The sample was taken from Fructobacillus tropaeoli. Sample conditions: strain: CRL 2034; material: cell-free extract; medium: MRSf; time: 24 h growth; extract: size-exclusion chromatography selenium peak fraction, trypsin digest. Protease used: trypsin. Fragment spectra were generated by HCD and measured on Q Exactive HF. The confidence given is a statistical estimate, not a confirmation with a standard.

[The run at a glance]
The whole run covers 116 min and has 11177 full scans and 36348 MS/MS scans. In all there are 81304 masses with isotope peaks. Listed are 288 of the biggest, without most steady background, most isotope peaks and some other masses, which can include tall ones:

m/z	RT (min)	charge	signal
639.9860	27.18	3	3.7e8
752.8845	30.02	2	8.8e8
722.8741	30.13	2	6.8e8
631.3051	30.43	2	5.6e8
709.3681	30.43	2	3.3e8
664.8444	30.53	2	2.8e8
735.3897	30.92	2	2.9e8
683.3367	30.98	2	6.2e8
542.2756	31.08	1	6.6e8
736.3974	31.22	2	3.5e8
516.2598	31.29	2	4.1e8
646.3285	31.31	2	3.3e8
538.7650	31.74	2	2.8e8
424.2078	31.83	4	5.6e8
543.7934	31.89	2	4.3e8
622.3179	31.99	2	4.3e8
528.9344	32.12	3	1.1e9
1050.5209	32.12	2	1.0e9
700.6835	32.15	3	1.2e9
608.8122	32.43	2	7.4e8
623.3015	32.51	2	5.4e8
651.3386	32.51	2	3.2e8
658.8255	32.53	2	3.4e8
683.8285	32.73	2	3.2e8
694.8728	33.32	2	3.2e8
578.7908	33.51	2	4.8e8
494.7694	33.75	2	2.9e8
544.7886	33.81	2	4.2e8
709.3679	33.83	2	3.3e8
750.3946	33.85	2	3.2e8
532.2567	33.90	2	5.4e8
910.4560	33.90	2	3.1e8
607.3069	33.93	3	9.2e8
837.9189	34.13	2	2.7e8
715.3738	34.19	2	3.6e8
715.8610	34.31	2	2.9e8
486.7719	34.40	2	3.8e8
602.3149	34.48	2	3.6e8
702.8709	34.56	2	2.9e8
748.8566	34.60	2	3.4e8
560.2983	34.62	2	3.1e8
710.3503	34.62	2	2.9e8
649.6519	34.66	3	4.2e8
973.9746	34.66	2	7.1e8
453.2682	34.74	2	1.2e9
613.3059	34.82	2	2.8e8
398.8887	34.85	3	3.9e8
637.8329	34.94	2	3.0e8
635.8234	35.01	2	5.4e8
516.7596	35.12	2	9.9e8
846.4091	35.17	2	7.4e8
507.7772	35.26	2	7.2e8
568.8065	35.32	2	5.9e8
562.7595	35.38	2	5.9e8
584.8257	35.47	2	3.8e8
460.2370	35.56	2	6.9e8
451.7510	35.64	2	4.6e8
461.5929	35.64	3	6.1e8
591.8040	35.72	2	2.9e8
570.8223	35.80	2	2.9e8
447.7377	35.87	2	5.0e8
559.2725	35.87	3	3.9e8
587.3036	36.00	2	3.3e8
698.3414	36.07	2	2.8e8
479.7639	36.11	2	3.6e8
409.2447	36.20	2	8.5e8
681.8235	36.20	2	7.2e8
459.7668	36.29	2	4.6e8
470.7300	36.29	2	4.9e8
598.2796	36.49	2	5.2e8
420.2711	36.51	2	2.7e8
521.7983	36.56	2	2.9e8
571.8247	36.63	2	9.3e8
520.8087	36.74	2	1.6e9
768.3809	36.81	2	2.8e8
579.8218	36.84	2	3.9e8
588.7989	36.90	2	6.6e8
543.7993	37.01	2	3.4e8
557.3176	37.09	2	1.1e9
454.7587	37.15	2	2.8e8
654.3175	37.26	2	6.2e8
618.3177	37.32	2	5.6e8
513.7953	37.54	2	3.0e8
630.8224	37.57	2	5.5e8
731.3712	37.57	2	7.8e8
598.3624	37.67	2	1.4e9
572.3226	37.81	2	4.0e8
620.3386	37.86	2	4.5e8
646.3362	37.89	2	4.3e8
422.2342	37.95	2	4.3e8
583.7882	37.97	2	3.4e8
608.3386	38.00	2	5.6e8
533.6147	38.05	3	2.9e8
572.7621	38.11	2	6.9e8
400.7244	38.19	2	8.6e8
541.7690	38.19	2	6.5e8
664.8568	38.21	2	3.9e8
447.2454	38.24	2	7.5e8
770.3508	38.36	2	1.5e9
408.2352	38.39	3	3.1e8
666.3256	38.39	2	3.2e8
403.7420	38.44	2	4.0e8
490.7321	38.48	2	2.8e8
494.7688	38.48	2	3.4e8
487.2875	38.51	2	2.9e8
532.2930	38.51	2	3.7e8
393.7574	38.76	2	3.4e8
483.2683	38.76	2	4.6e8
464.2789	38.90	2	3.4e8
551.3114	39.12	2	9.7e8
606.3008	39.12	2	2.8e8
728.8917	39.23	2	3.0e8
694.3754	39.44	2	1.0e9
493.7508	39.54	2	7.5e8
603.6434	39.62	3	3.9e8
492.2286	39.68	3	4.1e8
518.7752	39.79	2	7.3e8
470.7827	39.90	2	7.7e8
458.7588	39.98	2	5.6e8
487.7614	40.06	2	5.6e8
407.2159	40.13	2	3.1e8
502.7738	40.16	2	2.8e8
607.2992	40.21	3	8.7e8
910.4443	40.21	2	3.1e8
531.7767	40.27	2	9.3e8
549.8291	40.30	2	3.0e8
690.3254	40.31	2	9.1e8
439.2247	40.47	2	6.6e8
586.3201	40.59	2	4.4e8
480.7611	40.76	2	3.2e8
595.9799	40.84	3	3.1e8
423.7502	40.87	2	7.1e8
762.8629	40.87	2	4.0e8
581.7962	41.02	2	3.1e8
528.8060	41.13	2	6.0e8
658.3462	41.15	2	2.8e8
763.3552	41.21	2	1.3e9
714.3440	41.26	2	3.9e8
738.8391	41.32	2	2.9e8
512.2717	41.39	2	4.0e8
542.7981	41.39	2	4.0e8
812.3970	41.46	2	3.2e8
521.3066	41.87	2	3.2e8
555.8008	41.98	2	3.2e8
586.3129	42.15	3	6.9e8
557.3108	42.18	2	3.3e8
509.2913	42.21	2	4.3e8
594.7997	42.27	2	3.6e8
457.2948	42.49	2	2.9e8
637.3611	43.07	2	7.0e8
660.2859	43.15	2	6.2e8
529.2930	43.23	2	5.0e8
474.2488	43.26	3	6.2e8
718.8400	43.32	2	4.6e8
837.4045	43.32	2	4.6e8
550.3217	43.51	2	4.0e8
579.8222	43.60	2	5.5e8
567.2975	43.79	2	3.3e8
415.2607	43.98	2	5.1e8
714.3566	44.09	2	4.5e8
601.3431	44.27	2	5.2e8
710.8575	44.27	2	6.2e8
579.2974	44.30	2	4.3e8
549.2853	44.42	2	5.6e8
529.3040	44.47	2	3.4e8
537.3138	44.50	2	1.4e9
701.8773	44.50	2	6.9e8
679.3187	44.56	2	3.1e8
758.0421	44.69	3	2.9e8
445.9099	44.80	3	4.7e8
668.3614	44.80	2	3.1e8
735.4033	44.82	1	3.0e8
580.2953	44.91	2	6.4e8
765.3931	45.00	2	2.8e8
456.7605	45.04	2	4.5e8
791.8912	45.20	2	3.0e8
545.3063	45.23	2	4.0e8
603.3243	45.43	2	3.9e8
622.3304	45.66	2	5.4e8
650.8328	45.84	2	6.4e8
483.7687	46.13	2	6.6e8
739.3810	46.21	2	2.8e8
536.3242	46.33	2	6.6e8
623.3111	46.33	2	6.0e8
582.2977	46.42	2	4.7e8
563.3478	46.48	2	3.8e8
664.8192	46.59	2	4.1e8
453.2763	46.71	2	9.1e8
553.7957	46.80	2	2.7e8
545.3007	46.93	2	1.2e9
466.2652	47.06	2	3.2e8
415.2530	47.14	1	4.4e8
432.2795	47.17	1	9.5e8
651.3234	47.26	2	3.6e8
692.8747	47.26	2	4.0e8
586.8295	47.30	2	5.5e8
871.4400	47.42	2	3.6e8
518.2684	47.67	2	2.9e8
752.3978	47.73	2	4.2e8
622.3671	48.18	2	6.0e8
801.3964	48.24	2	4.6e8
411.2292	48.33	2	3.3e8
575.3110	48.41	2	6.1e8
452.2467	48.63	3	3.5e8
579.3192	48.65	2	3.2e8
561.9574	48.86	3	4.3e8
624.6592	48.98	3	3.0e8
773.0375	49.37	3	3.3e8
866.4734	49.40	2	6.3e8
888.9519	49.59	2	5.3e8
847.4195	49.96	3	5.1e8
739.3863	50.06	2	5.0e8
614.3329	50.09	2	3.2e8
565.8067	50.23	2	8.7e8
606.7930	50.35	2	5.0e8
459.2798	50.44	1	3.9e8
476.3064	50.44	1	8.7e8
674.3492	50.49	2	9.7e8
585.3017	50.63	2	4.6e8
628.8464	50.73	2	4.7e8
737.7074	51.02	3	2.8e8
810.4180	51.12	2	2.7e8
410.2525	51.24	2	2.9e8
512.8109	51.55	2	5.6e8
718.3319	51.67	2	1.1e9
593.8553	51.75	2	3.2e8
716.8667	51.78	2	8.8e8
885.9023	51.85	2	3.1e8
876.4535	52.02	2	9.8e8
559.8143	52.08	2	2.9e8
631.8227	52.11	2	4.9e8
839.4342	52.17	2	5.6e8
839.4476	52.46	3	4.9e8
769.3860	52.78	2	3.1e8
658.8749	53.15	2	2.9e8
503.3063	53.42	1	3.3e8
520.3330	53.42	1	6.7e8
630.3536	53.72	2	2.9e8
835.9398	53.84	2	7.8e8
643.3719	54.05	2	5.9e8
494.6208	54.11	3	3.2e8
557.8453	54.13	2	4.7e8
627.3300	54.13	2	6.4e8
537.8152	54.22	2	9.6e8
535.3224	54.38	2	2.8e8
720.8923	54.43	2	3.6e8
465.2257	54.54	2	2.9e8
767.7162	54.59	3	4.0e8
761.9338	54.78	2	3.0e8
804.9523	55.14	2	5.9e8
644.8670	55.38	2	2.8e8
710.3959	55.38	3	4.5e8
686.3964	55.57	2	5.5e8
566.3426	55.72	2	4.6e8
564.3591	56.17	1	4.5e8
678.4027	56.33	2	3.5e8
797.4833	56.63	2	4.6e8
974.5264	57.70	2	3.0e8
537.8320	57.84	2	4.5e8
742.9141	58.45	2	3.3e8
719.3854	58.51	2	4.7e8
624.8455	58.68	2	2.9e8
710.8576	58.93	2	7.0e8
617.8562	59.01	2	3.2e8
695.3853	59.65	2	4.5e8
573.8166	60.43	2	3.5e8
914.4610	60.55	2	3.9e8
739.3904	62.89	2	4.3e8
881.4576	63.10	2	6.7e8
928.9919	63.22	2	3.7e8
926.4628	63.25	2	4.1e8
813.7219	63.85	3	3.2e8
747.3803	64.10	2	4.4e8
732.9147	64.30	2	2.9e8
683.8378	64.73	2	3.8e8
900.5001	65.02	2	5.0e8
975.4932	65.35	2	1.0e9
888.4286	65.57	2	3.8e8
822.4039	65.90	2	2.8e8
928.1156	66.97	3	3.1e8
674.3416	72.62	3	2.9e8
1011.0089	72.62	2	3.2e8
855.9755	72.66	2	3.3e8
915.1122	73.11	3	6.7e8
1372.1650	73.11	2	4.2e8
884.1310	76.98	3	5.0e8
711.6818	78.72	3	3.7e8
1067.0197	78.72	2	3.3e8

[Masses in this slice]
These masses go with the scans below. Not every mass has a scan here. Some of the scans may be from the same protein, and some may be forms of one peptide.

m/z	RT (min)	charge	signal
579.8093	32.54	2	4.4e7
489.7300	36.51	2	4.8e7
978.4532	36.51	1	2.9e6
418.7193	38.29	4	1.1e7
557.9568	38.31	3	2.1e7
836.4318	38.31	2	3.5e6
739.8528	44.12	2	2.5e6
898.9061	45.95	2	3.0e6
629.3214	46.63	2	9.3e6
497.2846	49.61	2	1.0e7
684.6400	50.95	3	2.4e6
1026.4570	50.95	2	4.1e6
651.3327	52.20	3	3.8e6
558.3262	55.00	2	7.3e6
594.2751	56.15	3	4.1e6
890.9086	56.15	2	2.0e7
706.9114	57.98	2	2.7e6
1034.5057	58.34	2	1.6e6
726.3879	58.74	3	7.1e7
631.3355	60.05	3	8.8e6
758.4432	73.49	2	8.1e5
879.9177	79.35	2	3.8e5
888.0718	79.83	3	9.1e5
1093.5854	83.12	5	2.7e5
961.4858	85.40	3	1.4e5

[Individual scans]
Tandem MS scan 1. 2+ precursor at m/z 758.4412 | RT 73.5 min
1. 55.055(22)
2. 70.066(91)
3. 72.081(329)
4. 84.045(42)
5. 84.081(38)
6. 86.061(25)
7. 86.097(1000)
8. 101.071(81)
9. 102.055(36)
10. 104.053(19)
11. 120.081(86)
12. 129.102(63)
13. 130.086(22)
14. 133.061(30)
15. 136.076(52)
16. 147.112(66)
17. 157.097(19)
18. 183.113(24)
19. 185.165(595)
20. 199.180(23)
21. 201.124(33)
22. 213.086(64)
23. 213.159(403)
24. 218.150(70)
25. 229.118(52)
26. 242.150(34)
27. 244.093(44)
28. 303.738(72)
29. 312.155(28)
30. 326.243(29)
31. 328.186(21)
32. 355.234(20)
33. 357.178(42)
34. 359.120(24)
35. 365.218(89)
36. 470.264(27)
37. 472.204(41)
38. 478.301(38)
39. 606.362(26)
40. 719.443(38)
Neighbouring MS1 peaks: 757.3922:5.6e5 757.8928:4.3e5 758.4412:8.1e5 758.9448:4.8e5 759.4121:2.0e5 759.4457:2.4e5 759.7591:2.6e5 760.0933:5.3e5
Annotated peaks:
mz,ion
72.081,V immonium
84.045,Q-NH3 immonium
84.081,K-NH3 immonium
86.097,L/I immonium
101.071,Q immonium
120.081,F immonium
129.102,y1-H2O
130.086,y1-NH3
147.112,y1
185.165,a2
201.124,y2-NH3
213.159,b2
218.150,y2
229.118,internal LD
242.150,internal LQ
244.093,internal DQ
326.243,b3
328.186,internal VLD
355.234,internal ILQ
357.178,internal LDQ
359.120,internal DQD
365.218,y3
472.204,internal LDQD
478.301,y4
606.362,y5
719.443,y6
Hits:
1. LVLDQDILQIFAK - very high

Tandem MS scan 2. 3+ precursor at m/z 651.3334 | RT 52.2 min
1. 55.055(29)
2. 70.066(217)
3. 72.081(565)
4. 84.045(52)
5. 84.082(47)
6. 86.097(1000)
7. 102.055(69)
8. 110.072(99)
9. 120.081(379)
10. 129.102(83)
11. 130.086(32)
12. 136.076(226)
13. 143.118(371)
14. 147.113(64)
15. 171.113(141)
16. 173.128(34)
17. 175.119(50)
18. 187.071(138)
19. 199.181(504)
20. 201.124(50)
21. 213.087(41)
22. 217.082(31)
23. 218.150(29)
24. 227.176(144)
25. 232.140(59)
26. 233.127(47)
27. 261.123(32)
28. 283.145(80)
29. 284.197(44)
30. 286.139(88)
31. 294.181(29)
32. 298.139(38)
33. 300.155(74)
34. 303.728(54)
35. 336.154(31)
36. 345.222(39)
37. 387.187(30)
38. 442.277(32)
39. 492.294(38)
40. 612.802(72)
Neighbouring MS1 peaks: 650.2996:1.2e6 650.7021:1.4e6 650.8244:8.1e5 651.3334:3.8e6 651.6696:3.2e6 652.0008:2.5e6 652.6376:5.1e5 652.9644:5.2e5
Annotated peaks:
mz,ion
70.066,P immonium
72.081,V immonium
84.045,E-H2O immonium
84.082,K-NH3 immonium
86.097,L/I immonium
102.055,E immonium
120.081,F immonium
136.076,Y immonium
143.118,internal LG-CO
171.113,internal LG
173.128,internal VT-CO
175.119,y1
187.071,internal GE
199.181,a2
201.124,internal VT
213.087,internal DP
217.082,internal TD
227.176,b2
232.140,y2
233.127,internal PY-CO
261.123,internal PY
284.197,b3
286.139,internal GEV
300.155,internal LGE
345.222,y3
387.187,internal GEVT
492.294,y4
612.802,y10²⁺
Hits:
1. LLGEVTDPYNDDKFLGR - high

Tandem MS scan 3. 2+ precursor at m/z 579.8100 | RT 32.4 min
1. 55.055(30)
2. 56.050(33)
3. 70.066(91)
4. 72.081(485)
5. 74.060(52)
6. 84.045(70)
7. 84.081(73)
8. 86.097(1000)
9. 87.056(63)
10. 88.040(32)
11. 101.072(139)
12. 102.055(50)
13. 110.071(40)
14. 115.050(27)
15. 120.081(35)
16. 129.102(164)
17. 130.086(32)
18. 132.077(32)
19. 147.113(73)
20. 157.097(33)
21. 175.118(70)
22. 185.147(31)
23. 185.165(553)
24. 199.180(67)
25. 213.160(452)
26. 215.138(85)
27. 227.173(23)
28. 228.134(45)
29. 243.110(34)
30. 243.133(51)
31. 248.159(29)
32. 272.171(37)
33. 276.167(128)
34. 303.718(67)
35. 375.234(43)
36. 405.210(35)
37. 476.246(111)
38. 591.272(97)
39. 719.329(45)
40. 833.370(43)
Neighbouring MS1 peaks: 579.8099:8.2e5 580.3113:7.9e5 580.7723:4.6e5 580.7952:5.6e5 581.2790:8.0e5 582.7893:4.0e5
Annotated peaks:
mz,ion
72.081,V immonium
74.060,T immonium
84.045,E-H2O immonium
86.097,L/I immonium
87.056,N immonium
88.040,D immonium
101.072,Q immonium
102.055,E immonium
175.118,y1
185.165,a2
199.180,internal LL-CO
213.160,b2
227.173,internal LL
228.134,internal LN
243.110,internal NQ
276.167,y2
405.210,y3
476.246,y4
591.272,y5
719.329,y6
833.370,y7
Hits:
1. VLLNQDAETR - very high

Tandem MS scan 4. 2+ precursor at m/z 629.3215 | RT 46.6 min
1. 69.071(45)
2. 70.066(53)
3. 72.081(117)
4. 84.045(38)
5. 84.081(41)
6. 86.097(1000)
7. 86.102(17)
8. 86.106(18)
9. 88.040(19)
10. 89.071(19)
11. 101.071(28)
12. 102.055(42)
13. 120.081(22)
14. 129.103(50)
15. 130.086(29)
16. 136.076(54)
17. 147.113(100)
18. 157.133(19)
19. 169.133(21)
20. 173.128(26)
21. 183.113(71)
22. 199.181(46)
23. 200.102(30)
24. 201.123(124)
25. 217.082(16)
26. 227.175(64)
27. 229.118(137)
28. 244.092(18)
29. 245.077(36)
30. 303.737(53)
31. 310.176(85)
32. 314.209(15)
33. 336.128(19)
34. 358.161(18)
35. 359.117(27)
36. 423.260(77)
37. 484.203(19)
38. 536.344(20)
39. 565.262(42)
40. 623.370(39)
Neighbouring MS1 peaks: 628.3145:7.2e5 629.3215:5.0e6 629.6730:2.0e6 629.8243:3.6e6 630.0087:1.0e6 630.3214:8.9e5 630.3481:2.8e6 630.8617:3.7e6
Annotated peaks:
mz,ion
84.045,E-H2O immonium
84.081,K-NH3 immonium
86.097,L/I immonium
88.040,D immonium
102.055,E immonium
129.103,y1-H2O
130.086,y1-NH3
136.076,Y immonium
147.113,y1
199.181,internal IL-CO
201.123,a2
217.082,internal DE-CO
227.175,internal IL
229.118,b2
244.092,internal EN
245.077,internal DE
310.176,y2
314.209,internal SIL
358.161,b3
359.117,internal DEN
423.260,y3
536.344,y4
623.370,y5
Hits:
1. IDENYSILYK - very high

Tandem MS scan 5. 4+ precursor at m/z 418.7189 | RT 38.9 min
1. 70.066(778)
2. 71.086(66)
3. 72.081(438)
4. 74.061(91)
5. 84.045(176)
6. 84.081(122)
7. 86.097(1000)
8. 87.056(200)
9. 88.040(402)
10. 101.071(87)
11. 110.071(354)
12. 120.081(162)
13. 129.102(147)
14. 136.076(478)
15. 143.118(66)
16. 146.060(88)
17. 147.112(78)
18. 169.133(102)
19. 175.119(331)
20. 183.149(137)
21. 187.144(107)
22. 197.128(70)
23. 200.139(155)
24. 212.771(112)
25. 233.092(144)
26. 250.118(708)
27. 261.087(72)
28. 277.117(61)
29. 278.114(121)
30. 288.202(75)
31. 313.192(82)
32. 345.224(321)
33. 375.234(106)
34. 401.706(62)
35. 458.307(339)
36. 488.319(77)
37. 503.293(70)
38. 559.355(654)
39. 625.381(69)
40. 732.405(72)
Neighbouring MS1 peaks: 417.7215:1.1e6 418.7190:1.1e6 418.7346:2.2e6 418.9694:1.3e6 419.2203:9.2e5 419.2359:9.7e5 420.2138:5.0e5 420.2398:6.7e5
Annotated peaks:
mz,ion
70.066,P immonium
72.081,V immonium
84.045,Q-NH3 immonium
86.097,L/I immonium
87.056,a1
88.040,D immonium
101.071,Q immonium
110.071,H immonium
175.119,y1
288.202,y2
375.234,y3
503.293,y4
Hits:
1. NPVLDQLHDHQSIR - high

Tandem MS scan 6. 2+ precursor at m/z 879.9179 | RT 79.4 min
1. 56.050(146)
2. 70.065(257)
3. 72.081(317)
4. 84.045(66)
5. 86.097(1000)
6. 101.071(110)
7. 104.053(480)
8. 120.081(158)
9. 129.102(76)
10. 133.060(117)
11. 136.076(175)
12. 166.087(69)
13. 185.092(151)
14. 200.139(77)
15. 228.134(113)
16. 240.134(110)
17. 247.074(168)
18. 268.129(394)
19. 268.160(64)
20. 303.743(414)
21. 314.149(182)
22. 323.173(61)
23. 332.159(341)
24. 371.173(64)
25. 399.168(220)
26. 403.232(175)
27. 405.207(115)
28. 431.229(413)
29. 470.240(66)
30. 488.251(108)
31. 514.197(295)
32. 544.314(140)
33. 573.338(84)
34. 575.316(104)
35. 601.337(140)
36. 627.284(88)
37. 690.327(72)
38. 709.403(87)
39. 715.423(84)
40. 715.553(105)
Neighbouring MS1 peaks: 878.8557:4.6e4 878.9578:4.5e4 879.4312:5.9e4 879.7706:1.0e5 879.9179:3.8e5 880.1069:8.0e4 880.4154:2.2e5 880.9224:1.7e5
Annotated peaks: none made
Hits: unidentified

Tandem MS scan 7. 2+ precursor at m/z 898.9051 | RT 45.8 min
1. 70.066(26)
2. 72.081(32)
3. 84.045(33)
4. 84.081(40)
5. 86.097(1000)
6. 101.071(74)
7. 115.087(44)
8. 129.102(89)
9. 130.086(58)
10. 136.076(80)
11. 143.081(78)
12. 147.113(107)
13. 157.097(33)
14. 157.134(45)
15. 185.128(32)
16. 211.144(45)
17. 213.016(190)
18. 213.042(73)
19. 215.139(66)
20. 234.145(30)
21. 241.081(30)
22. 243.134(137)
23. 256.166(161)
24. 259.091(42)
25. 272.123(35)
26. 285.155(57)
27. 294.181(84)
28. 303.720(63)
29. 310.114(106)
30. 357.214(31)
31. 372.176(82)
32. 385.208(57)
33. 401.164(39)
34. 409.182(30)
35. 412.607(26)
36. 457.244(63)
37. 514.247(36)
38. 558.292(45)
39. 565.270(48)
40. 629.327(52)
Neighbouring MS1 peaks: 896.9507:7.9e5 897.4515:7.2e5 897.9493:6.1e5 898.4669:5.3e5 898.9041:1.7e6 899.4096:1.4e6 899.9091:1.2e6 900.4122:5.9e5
Annotated peaks:
mz,ion
84.045,E-H2O immonium
84.081,K-NH3 immonium
86.097,L/I immonium
101.071,Q immonium
115.087,a2
129.102,y1-H2O
130.086,y1-NH3
136.076,Y immonium
143.081,b2
147.113,y1
157.134,internal AI-CO
185.128,internal AI
215.139,internal IE-CO
241.081,internal EE-H2O
243.134,internal IE
256.166,b3
259.091,internal EE
294.181,y2
357.214,a4
372.176,internal IEE
385.208,b4
457.244,y3
514.247,b5
558.292,y4
629.327,y5
Hits:
1. AAIEEYDQTM[+15.9949]ATYFK - very high

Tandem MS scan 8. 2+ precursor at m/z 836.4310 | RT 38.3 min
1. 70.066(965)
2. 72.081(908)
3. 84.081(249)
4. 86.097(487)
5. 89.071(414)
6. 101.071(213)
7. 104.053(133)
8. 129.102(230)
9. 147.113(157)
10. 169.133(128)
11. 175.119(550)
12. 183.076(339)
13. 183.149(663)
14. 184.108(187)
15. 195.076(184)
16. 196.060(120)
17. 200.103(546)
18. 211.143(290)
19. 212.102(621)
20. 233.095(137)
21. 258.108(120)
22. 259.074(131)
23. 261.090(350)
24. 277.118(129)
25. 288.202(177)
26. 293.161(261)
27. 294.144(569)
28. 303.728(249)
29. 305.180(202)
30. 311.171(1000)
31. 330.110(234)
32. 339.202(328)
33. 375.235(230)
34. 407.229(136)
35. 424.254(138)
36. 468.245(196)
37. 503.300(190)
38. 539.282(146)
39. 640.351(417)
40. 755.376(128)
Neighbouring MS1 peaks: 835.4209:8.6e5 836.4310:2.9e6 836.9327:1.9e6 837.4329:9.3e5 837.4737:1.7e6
The same neutral mass as scan 5, in a different charge state. Shared peaks include that scan's y1, y2 and y3.
Annotated peaks:
mz,ion
70.066,P immonium
72.081,V immonium
86.097,L/I immonium
101.071,Q immonium
175.119,y1
184.108,a2
195.076,b2-NH3
212.102,b2
288.202,y2
293.161,b3-H2O
294.144,b3-NH3
311.171,b3
375.235,y3
407.229,b4-NH3
424.254,b4
539.282,b5
640.351,y5
755.376,y6
Hits:
1. NPVLDQLHDHQSIR - very high

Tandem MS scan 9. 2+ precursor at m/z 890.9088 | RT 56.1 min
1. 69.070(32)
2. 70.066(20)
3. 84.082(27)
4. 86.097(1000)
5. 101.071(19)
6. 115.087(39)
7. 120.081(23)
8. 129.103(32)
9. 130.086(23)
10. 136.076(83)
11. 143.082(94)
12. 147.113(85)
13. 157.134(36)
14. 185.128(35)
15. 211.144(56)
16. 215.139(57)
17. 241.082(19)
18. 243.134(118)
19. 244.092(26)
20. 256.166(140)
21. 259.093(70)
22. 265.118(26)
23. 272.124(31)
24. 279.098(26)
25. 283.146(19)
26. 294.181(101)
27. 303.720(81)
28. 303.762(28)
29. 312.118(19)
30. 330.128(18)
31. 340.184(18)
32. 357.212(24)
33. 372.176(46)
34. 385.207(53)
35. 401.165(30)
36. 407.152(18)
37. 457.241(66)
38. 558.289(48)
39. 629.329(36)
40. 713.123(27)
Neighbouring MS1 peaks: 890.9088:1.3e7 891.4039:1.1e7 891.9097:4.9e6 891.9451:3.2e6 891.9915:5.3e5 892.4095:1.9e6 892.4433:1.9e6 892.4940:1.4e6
Relative to scan 7, this peptide measures about 15.99 Da lighter. Recurring here: scan 7's b2, b3, b4, y1, y2, y3, y4 and y5.
Annotated peaks:
mz,ion
84.082,K-NH3 immonium
86.097,L/I immonium
101.071,Q immonium
115.087,a2
120.081,F immonium
129.103,y1-H2O
130.086,y1-NH3
136.076,Y immonium
143.082,b2
147.113,y1
157.134,internal AI-CO
185.128,internal AI
215.139,internal IE-CO
241.082,internal EE-H2O
243.134,internal IE
244.092,internal DQ
256.166,b3
259.093,internal EE
265.118,internal TY
279.098,internal YD
294.181,y2
357.212,a4
372.176,internal IEE
385.207,b4
457.241,y3
558.289,y4
629.329,y5
Hits:
1. AAIEEYDQTMATYFK - very high

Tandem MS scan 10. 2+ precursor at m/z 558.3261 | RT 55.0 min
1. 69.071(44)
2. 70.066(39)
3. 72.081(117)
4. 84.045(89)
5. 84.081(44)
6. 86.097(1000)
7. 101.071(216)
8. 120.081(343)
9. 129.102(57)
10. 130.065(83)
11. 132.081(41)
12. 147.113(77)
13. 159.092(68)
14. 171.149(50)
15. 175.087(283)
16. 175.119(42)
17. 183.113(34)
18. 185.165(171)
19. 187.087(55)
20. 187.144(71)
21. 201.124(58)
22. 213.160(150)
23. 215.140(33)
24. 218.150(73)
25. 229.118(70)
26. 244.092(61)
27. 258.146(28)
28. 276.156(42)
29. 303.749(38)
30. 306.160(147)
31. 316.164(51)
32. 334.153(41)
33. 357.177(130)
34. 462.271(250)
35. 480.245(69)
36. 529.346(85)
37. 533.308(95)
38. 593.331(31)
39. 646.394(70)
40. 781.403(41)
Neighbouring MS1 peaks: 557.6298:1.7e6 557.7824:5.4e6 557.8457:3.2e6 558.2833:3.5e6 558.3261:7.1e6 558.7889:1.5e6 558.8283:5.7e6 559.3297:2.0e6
Annotated peaks:
mz,ion
70.066,P immonium
84.045,Q-NH3 immonium
84.081,K-NH3 immonium
86.097,L/I immonium
101.071,Q immonium
120.081,F immonium
129.102,y1-H2O
147.113,y1
201.124,a2
218.150,y2
229.118,b2
244.092,internal DQ
316.164,internal APF
357.177,b3
462.271,y4
533.308,y5
646.394,y6
Hits:
1. IDQLLAPFAK - very high

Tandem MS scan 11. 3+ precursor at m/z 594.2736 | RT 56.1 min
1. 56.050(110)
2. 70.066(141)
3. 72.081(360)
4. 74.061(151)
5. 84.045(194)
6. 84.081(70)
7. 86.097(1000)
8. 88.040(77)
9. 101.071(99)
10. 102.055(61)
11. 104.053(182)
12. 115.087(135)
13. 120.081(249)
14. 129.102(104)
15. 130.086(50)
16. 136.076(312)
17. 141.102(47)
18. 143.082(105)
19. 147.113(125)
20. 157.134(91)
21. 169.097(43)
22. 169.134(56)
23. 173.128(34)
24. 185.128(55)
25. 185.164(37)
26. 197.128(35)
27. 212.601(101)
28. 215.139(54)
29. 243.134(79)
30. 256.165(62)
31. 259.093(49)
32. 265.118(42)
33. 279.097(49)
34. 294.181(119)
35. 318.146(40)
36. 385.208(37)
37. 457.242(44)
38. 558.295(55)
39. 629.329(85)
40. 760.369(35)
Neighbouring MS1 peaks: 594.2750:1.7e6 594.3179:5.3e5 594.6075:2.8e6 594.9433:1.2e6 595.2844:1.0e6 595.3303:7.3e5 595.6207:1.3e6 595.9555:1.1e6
The same neutral mass as scan 9, at another charge and at about the same time. Recurring here: scan 9's b2, b3, b4, y1, y2, y3, y4 and y5.
Annotated peaks:
mz,ion
74.061,y1²⁺
84.045,E-H2O immonium
84.081,K-NH3 immonium
86.097,L/I immonium
88.040,D immonium
101.071,Q immonium
102.055,E immonium
104.053,M immonium
115.087,a2
120.081,F immonium
129.102,y1-H2O
130.086,y1-NH3
136.076,Y immonium
143.082,b2
147.113,y1
157.134,internal AI-CO
185.128,internal AI
215.139,internal IE-CO
243.134,internal IE
256.165,b3
259.093,internal EE
265.118,internal TY
279.097,internal YD
294.181,y2
385.208,b4
457.242,y3
558.295,y4
629.329,y5
760.369,y6
Hits:
1. AAIEEYDQTMATYFK - very high

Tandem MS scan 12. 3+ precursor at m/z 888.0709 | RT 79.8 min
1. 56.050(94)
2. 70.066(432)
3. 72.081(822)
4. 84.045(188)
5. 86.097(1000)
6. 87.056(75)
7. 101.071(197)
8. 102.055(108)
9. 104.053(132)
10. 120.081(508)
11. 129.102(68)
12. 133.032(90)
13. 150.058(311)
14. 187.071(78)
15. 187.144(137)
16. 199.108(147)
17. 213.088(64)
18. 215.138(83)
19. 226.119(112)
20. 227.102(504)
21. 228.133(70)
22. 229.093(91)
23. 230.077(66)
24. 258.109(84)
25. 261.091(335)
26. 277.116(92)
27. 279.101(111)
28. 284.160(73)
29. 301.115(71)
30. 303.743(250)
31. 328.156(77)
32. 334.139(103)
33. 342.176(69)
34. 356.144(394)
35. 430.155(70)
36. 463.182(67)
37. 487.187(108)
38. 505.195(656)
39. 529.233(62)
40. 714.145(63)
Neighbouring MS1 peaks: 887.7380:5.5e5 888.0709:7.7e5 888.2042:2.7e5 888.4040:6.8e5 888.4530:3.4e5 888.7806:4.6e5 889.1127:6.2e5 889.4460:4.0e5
Annotated peaks: none made
Hits: unidentified

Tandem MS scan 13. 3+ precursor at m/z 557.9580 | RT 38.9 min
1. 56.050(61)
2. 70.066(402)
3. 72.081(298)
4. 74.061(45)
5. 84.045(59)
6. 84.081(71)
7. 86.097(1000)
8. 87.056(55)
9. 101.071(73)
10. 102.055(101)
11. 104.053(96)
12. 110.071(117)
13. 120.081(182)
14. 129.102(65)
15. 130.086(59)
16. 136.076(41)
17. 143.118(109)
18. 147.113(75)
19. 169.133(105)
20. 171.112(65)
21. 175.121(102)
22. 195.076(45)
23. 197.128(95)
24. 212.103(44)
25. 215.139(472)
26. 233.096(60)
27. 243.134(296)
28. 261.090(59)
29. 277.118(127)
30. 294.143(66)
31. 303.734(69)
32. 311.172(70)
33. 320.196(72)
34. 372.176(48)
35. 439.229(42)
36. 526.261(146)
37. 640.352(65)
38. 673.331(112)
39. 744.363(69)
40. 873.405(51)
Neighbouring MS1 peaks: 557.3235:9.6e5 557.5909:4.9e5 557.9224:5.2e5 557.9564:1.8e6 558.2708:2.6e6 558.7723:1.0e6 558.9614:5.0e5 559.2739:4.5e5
Same neutral mass as scan 8, in a different charge state. Recurring here: scan 8's b2, b3, y1 and y5.
Annotated peaks:
mz,ion
70.066,P immonium
72.081,V immonium
84.045,Q-NH3 immonium
86.097,L/I immonium
87.056,a1
101.071,Q immonium
110.071,H immonium
169.133,internal PV-CO
175.121,y1
195.076,b2-NH3
197.128,internal PV
212.103,b2
294.143,b3-NH3
311.172,b3
640.352,y5
Hits:
1. NPVLDQLHDHQSIR - high

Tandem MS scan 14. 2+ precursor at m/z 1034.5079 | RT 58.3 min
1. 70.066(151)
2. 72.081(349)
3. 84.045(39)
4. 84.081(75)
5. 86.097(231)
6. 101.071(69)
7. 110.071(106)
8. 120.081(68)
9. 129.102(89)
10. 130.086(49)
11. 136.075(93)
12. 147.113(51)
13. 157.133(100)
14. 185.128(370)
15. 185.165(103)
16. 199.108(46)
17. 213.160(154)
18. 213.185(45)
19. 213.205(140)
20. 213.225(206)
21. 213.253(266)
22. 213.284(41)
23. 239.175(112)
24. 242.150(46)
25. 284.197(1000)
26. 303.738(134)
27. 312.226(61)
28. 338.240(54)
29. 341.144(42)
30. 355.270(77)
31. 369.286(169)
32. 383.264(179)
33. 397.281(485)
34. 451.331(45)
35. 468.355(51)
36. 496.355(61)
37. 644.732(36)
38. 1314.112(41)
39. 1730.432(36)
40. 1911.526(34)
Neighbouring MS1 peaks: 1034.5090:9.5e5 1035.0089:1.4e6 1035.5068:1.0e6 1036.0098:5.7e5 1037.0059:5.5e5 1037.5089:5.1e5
Annotated peaks:
mz,ion
70.066,P immonium
72.081,V immonium
84.045,E-H2O immonium
84.081,K-NH3 immonium
86.097,L/I immonium
101.071,Q immonium
129.102,y1-H2O
130.086,y1-NH3
136.075,Y immonium
147.113,y1
157.133,a2
185.128,b2
185.165,internal LV-CO
213.160,internal LV
284.197,b3
312.226,internal VLV
341.144,internal PEN
369.286,a4
397.281,b4
468.355,a5
496.355,b5
Hits:
1. ALVLVPENDWSQYDYQK - high

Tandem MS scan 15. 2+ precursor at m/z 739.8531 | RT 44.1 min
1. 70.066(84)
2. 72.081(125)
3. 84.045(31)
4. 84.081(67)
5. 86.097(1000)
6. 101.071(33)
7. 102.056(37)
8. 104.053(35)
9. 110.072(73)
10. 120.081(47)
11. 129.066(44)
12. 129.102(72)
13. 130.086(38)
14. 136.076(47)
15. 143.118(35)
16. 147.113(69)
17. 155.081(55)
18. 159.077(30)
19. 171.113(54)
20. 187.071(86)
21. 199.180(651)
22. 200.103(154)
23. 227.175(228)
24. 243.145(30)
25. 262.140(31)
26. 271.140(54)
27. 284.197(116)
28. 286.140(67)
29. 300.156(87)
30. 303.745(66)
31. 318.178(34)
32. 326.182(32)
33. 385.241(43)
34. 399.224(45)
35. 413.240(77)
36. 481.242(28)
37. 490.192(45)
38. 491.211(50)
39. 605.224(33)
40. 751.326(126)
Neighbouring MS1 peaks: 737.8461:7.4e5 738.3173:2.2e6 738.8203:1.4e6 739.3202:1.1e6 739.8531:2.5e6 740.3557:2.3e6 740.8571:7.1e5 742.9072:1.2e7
Annotated peaks:
mz,ion
70.066,P immonium
72.081,V immonium
84.045,E-H2O immonium
84.081,K-NH3 immonium
86.097,L/I immonium
102.056,E immonium
129.102,y1-H2O
130.086,y1-NH3
136.076,Y immonium
143.118,internal LG-CO
147.113,y1
159.077,internal GE-CO
171.113,internal LG
187.071,internal GE
199.180,a2
227.175,b2
262.140,y2
284.197,b3
286.140,internal GEV
300.156,internal LGE
399.224,internal LGEV
413.240,b4
490.192,internal DPYN
491.211,y4
605.224,internal PYNDD
751.326,y6
Hits:
1. LLGEVTDPYNDDK - very high

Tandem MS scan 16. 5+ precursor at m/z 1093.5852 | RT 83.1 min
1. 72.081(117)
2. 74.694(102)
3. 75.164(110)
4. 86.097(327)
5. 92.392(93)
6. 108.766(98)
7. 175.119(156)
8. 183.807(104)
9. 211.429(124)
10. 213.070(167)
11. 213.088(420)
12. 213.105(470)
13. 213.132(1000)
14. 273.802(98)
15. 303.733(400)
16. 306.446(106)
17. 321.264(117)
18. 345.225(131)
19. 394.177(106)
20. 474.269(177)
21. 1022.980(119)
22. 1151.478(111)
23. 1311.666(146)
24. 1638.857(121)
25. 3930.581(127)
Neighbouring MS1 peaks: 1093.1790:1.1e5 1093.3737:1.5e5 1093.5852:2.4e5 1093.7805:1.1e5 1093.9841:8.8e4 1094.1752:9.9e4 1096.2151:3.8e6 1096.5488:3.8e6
Annotated peaks: none made
Hits: not identified

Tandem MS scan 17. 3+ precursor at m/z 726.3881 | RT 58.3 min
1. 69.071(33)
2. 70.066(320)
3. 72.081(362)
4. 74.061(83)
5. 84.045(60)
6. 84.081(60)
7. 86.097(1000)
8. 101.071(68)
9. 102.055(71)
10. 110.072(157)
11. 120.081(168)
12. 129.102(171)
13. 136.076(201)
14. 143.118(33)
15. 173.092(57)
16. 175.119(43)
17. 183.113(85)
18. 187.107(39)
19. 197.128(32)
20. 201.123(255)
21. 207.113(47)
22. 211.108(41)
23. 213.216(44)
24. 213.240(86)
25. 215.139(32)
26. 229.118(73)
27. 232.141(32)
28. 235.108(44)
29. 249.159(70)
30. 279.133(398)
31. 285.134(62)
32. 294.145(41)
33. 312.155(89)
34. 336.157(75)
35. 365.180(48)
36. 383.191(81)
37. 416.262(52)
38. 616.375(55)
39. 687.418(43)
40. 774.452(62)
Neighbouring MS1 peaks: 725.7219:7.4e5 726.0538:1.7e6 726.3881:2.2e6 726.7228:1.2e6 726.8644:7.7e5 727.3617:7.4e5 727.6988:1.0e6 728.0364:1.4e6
Annotated peaks:
mz,ion
72.081,V immonium
84.045,E-H2O immonium
86.097,L/I immonium
101.071,Q immonium
102.055,E immonium
110.072,H immonium
136.076,Y immonium
175.119,y1
183.113,internal SI-H2O
187.107,internal VS
201.123,internal SI
232.141,y2
336.157,b5²⁺
416.262,y4
616.375,y6
687.418,y7
774.452,y8
Hits:
1. IQHYQ[+0.9840]YLEGGIVSASIALGR with an M+1 precursor - very low
2. IQ[+0.9840]HYQYLEGGIVSASIALGR with an M+1 precursor - very low
3. IQHYQYLEGGIVSASIALGR with an M+2 precursor - very low
Deamidation and a 13C precursor both add about 1 Da.

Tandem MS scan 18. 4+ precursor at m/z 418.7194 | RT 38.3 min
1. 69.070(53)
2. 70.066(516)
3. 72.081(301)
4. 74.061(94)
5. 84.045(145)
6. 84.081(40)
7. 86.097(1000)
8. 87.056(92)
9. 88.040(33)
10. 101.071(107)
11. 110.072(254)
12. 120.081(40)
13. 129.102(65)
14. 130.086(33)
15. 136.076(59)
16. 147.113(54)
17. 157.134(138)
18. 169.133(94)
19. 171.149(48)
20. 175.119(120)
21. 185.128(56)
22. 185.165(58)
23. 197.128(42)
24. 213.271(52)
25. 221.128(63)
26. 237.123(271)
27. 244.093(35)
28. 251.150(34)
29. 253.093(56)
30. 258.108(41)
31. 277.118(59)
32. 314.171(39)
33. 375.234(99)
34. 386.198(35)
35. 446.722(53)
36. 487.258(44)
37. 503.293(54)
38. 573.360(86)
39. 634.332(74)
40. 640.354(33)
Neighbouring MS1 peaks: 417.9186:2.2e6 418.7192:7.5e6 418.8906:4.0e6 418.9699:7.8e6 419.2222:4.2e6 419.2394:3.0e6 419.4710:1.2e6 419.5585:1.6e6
The same neutral mass as scan 8, in a different charge state and at about the same time. Shared peaks include that scan's y1, y3 and y5.
Annotated peaks:
mz,ion
70.066,P immonium
72.081,V immonium
84.045,Q-NH3 immonium
86.097,L/I immonium
87.056,a1
88.040,D immonium
101.071,Q immonium
110.072,H immonium
169.133,internal PV-CO
175.119,y1
197.128,internal PV
244.093,internal DQ
251.150,internal LH
253.093,internal HD
375.234,y3
446.722,y7²⁺
503.293,y4
640.354,y5
Hits:
1. NPVLDQLHDHQSIR - high

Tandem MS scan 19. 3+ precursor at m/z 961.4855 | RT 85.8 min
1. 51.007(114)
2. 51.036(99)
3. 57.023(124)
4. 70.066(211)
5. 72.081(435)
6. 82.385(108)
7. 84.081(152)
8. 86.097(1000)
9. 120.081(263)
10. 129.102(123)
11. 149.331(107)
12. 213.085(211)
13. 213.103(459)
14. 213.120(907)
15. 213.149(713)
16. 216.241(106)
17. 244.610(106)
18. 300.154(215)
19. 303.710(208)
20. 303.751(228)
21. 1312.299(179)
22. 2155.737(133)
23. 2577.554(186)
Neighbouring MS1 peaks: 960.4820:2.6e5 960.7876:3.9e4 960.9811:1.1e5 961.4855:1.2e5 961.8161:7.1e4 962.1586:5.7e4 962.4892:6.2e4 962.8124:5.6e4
Annotated peaks: none made
Hits: not identified

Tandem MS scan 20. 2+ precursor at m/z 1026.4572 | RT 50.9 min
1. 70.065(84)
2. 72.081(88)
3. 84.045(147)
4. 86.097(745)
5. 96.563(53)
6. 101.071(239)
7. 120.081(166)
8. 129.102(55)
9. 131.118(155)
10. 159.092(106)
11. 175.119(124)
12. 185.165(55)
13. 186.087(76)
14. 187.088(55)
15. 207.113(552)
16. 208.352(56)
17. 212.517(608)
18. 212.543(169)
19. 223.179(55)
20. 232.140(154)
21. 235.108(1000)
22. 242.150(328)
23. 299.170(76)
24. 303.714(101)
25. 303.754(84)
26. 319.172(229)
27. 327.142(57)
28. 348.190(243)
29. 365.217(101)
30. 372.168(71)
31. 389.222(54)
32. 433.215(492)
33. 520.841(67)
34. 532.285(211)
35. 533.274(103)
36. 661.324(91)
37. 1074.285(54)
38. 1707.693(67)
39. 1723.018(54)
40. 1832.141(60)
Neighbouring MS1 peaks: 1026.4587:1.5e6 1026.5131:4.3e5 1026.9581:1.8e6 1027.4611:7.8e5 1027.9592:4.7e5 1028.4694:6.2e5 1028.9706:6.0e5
Annotated peaks:
mz,ion
72.081,V immonium
84.045,E-H2O immonium
86.097,L/I immonium
101.071,Q immonium
120.081,F immonium
159.092,W immonium
175.119,y1
186.087,internal QG
207.113,a2
232.140,y2
235.108,b2
242.150,internal LQ
299.170,internal LQG
319.172,y3
348.190,b3
372.168,internal QGW
433.215,y4
532.285,y5
533.274,b5
661.324,y6
Hits:
1. SFLQGWEDENGQEVNSGR - very high

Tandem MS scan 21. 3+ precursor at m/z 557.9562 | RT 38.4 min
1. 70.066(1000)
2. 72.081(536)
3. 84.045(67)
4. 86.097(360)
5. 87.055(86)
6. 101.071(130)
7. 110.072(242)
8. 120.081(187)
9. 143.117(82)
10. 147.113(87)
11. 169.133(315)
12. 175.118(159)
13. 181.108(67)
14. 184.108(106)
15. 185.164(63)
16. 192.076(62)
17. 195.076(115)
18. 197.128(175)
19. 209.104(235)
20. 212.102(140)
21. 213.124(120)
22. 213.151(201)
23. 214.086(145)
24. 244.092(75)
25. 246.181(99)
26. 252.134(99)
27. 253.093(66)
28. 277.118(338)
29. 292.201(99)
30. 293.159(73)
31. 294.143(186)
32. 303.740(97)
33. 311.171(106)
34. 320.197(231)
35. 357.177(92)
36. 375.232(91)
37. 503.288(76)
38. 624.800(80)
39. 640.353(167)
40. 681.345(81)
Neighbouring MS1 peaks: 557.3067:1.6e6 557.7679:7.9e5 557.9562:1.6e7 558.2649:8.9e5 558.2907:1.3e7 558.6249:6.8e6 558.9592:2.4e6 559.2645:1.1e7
The same neutral mass as scan 5, at another charge and at about the same time. The peaks in common include scan 5's y1, y3 and y4.
Annotated peaks:
mz,ion
70.066,P immonium
72.081,V immonium
84.045,Q-NH3 immonium
86.097,L/I immonium
87.055,a1
101.071,Q immonium
110.072,H immonium
169.133,internal PV-CO
175.118,y1
184.108,a2
195.076,b2-NH3
197.128,internal PV
212.102,b2
244.092,internal DQ
253.093,internal HD
293.159,b3-H2O
294.143,b3-NH3
311.171,b3
357.177,internal LDQ
375.232,y3
503.288,y4
624.800,y10²⁺
640.353,y5
681.345,y11²⁺
Hits:
1. NPVLDQLHDHQSIR - very high

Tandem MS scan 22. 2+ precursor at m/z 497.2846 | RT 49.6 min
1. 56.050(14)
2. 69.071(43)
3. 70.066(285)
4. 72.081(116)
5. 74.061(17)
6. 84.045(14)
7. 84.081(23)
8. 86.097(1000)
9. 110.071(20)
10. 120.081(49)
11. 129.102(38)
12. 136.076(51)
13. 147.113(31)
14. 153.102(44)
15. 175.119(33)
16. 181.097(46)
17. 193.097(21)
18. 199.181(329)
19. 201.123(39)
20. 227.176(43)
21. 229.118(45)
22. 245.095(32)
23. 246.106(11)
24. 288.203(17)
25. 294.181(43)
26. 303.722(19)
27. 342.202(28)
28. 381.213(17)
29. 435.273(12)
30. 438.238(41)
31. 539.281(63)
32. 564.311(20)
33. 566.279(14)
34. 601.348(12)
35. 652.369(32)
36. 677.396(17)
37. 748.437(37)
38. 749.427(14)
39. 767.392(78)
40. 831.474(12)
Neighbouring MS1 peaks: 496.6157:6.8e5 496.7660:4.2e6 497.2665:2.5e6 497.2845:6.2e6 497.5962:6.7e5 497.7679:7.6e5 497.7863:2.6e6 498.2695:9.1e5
Annotated peaks:
mz,ion
74.061,T immonium
84.081,K-NH3 immonium
86.097,L/I immonium
120.081,F immonium
129.102,y1-H2O
147.113,y1
199.181,a2
201.123,internal ID-CO
227.176,b2
229.118,internal ID
294.181,y2
342.202,b3
381.213,y3
438.238,y4
539.281,y5
652.369,y6
767.392,y7
Hits:
1. IIDITGSFK - very high

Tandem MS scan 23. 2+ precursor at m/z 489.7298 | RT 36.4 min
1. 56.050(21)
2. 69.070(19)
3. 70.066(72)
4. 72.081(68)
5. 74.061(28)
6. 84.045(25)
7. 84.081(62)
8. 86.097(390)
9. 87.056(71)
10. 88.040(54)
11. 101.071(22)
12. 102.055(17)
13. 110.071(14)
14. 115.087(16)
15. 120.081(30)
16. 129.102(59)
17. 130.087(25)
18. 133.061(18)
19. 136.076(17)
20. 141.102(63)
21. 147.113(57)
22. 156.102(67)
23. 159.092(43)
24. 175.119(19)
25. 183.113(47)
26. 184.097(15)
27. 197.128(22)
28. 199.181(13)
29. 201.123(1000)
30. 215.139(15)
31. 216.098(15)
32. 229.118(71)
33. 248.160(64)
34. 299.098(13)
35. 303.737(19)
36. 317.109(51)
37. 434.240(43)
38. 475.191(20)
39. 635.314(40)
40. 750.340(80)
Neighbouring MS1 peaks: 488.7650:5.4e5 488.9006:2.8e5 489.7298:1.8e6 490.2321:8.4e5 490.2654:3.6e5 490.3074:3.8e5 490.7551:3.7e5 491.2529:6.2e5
Annotated peaks:
mz,ion
74.061,T immonium
84.081,K-NH3 immonium
86.097,L/I immonium
87.056,N immonium
88.040,a1
129.102,y1-H2O
130.087,y1-NH3
147.113,y1
159.092,W immonium
201.123,a2
229.118,b2
248.160,y2
299.098,internal DSN-H2O
317.109,internal DSN
434.240,y3
635.314,y5
750.340,y6
Hits:
1. DIDSNWTK - very high

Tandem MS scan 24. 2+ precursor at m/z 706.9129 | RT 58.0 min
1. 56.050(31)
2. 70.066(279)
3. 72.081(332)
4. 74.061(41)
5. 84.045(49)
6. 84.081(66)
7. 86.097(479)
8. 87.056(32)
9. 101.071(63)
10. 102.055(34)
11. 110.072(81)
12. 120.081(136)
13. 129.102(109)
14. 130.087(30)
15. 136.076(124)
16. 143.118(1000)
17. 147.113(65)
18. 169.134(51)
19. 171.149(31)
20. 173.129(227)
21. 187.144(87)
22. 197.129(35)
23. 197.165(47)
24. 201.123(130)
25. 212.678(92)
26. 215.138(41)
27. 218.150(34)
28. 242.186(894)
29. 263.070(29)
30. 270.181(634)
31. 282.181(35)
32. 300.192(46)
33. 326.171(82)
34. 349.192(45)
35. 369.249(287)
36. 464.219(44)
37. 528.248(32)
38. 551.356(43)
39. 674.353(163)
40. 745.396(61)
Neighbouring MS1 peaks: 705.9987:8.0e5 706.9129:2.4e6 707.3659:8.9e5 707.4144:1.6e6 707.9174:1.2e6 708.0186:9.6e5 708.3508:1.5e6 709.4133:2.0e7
Annotated peaks: none made
Hits: unassigned

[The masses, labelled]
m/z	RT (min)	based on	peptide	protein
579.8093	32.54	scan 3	VLLNQDAETR	Nitroreductase (NfnB) (A0ABM9MTT8)
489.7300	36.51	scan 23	DIDSNWTK	Nitroreductase (NfnB) (A0ABM9MTT8)
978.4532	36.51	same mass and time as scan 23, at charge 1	DIDSNWTK	Nitroreductase (NfnB) (A0ABM9MTT8)
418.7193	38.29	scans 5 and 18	NPVLDQLHDHQSIR	Nitroreductase (NfnB) (A0ABM9MTT8)
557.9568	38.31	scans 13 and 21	NPVLDQLHDHQSIR	Nitroreductase (NfnB) (A0ABM9MTT8)
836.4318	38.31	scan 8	NPVLDQLHDHQSIR	Nitroreductase (NfnB) (A0ABM9MTT8)
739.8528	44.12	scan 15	LLGEVTDPYNDDK	Uncharacterized protein (A0ABN9YWI2)
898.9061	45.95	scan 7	AAIEEYDQTM[+15.9949]ATYFK	Nitroreductase (NfnB) (A0ABM9MTT8)
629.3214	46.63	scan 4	IDENYSILYK	Uncharacterized protein (A0ABN9YWI2)
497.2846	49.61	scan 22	IIDITGSFK	Anaerobic ribonucleoside-triphosphate reductase (NrdD) (A0ABM9MZG2)
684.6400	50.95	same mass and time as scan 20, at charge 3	SFLQGWEDENGQEVNSGR	Anaerobic ribonucleoside-triphosphate reductase (NrdD) (A0ABM9MZG2)
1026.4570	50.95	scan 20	SFLQGWEDENGQEVNSGR	Anaerobic ribonucleoside-triphosphate reductase (NrdD) (A0ABM9MZG2)
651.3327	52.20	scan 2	LLGEVTDPYNDDKFLGR	Uncharacterized protein (A0ABN9YWI2)
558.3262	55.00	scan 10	IDQLLAPFAK	Anaerobic ribonucleoside-triphosphate reductase (NrdD) (A0ABM9MZG2)
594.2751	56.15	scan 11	AAIEEYDQTMATYFK	Nitroreductase (NfnB) (A0ABM9MTT8)
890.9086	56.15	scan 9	AAIEEYDQTMATYFK	Nitroreductase (NfnB) (A0ABM9MTT8)
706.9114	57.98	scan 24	unlabelled	-
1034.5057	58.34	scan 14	ALVLVPENDWSQYDYQK	ATPase components of ABC transporters with duplicated ATPase domains (Uup) (A0ABM9MLM9)
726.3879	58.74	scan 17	IQHYQ[+0.9840]YLEGGIVSASIALGR with an M+1 precursor (only a guess)	Nitroreductase (NfnB) (A0ABM9MTT8), if the peptide is right
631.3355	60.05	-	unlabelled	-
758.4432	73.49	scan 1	LVLDQDILQIFAK	ATPase components of ABC transporters with duplicated ATPase domains (Uup) (A0ABM9MLM9)
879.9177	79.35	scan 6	unlabelled	-
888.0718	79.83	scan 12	unlabelled	-
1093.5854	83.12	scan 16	unlabelled	-
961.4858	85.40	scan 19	unlabelled	-

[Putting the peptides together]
- Scans 1 and 14: 2 peptides of ATPase components of ABC transporters with duplicated ATPase domains (Uup) (R53137_KAKDMLNK_00076, A0ABM9MLM9). These scans cover residues 216-232 and 264-276 of its 469 residues.
- Scans 2, 4 and 15: 3 peptides of Uncharacterized protein (R53137_KAKDMLNK_01284, A0ABN9YWI2). These scans cover residues 43-59 and 72-81 of its 93 residues.
- Scans 3, 5, 7, 8, 9, 11, 13, 18, 21 and 23: 4 peptides of Nitroreductase (NfnB) (R53137_KAKDMLNK_00748, A0ABM9MTT8). These scans cover residues 4-17, 87-96, 196-210 and 213-220 of its 247 residues. Scan 17 may belong here too.
- Scans 10, 20 and 22: 3 peptides of Anaerobic ribonucleoside-triphosphate reductase (NrdD) (R53137_KAKDMLNK_01315, A0ABM9MZG2). These scans cover residues 231-240, 375-383 and 390-407 of its 736 residues.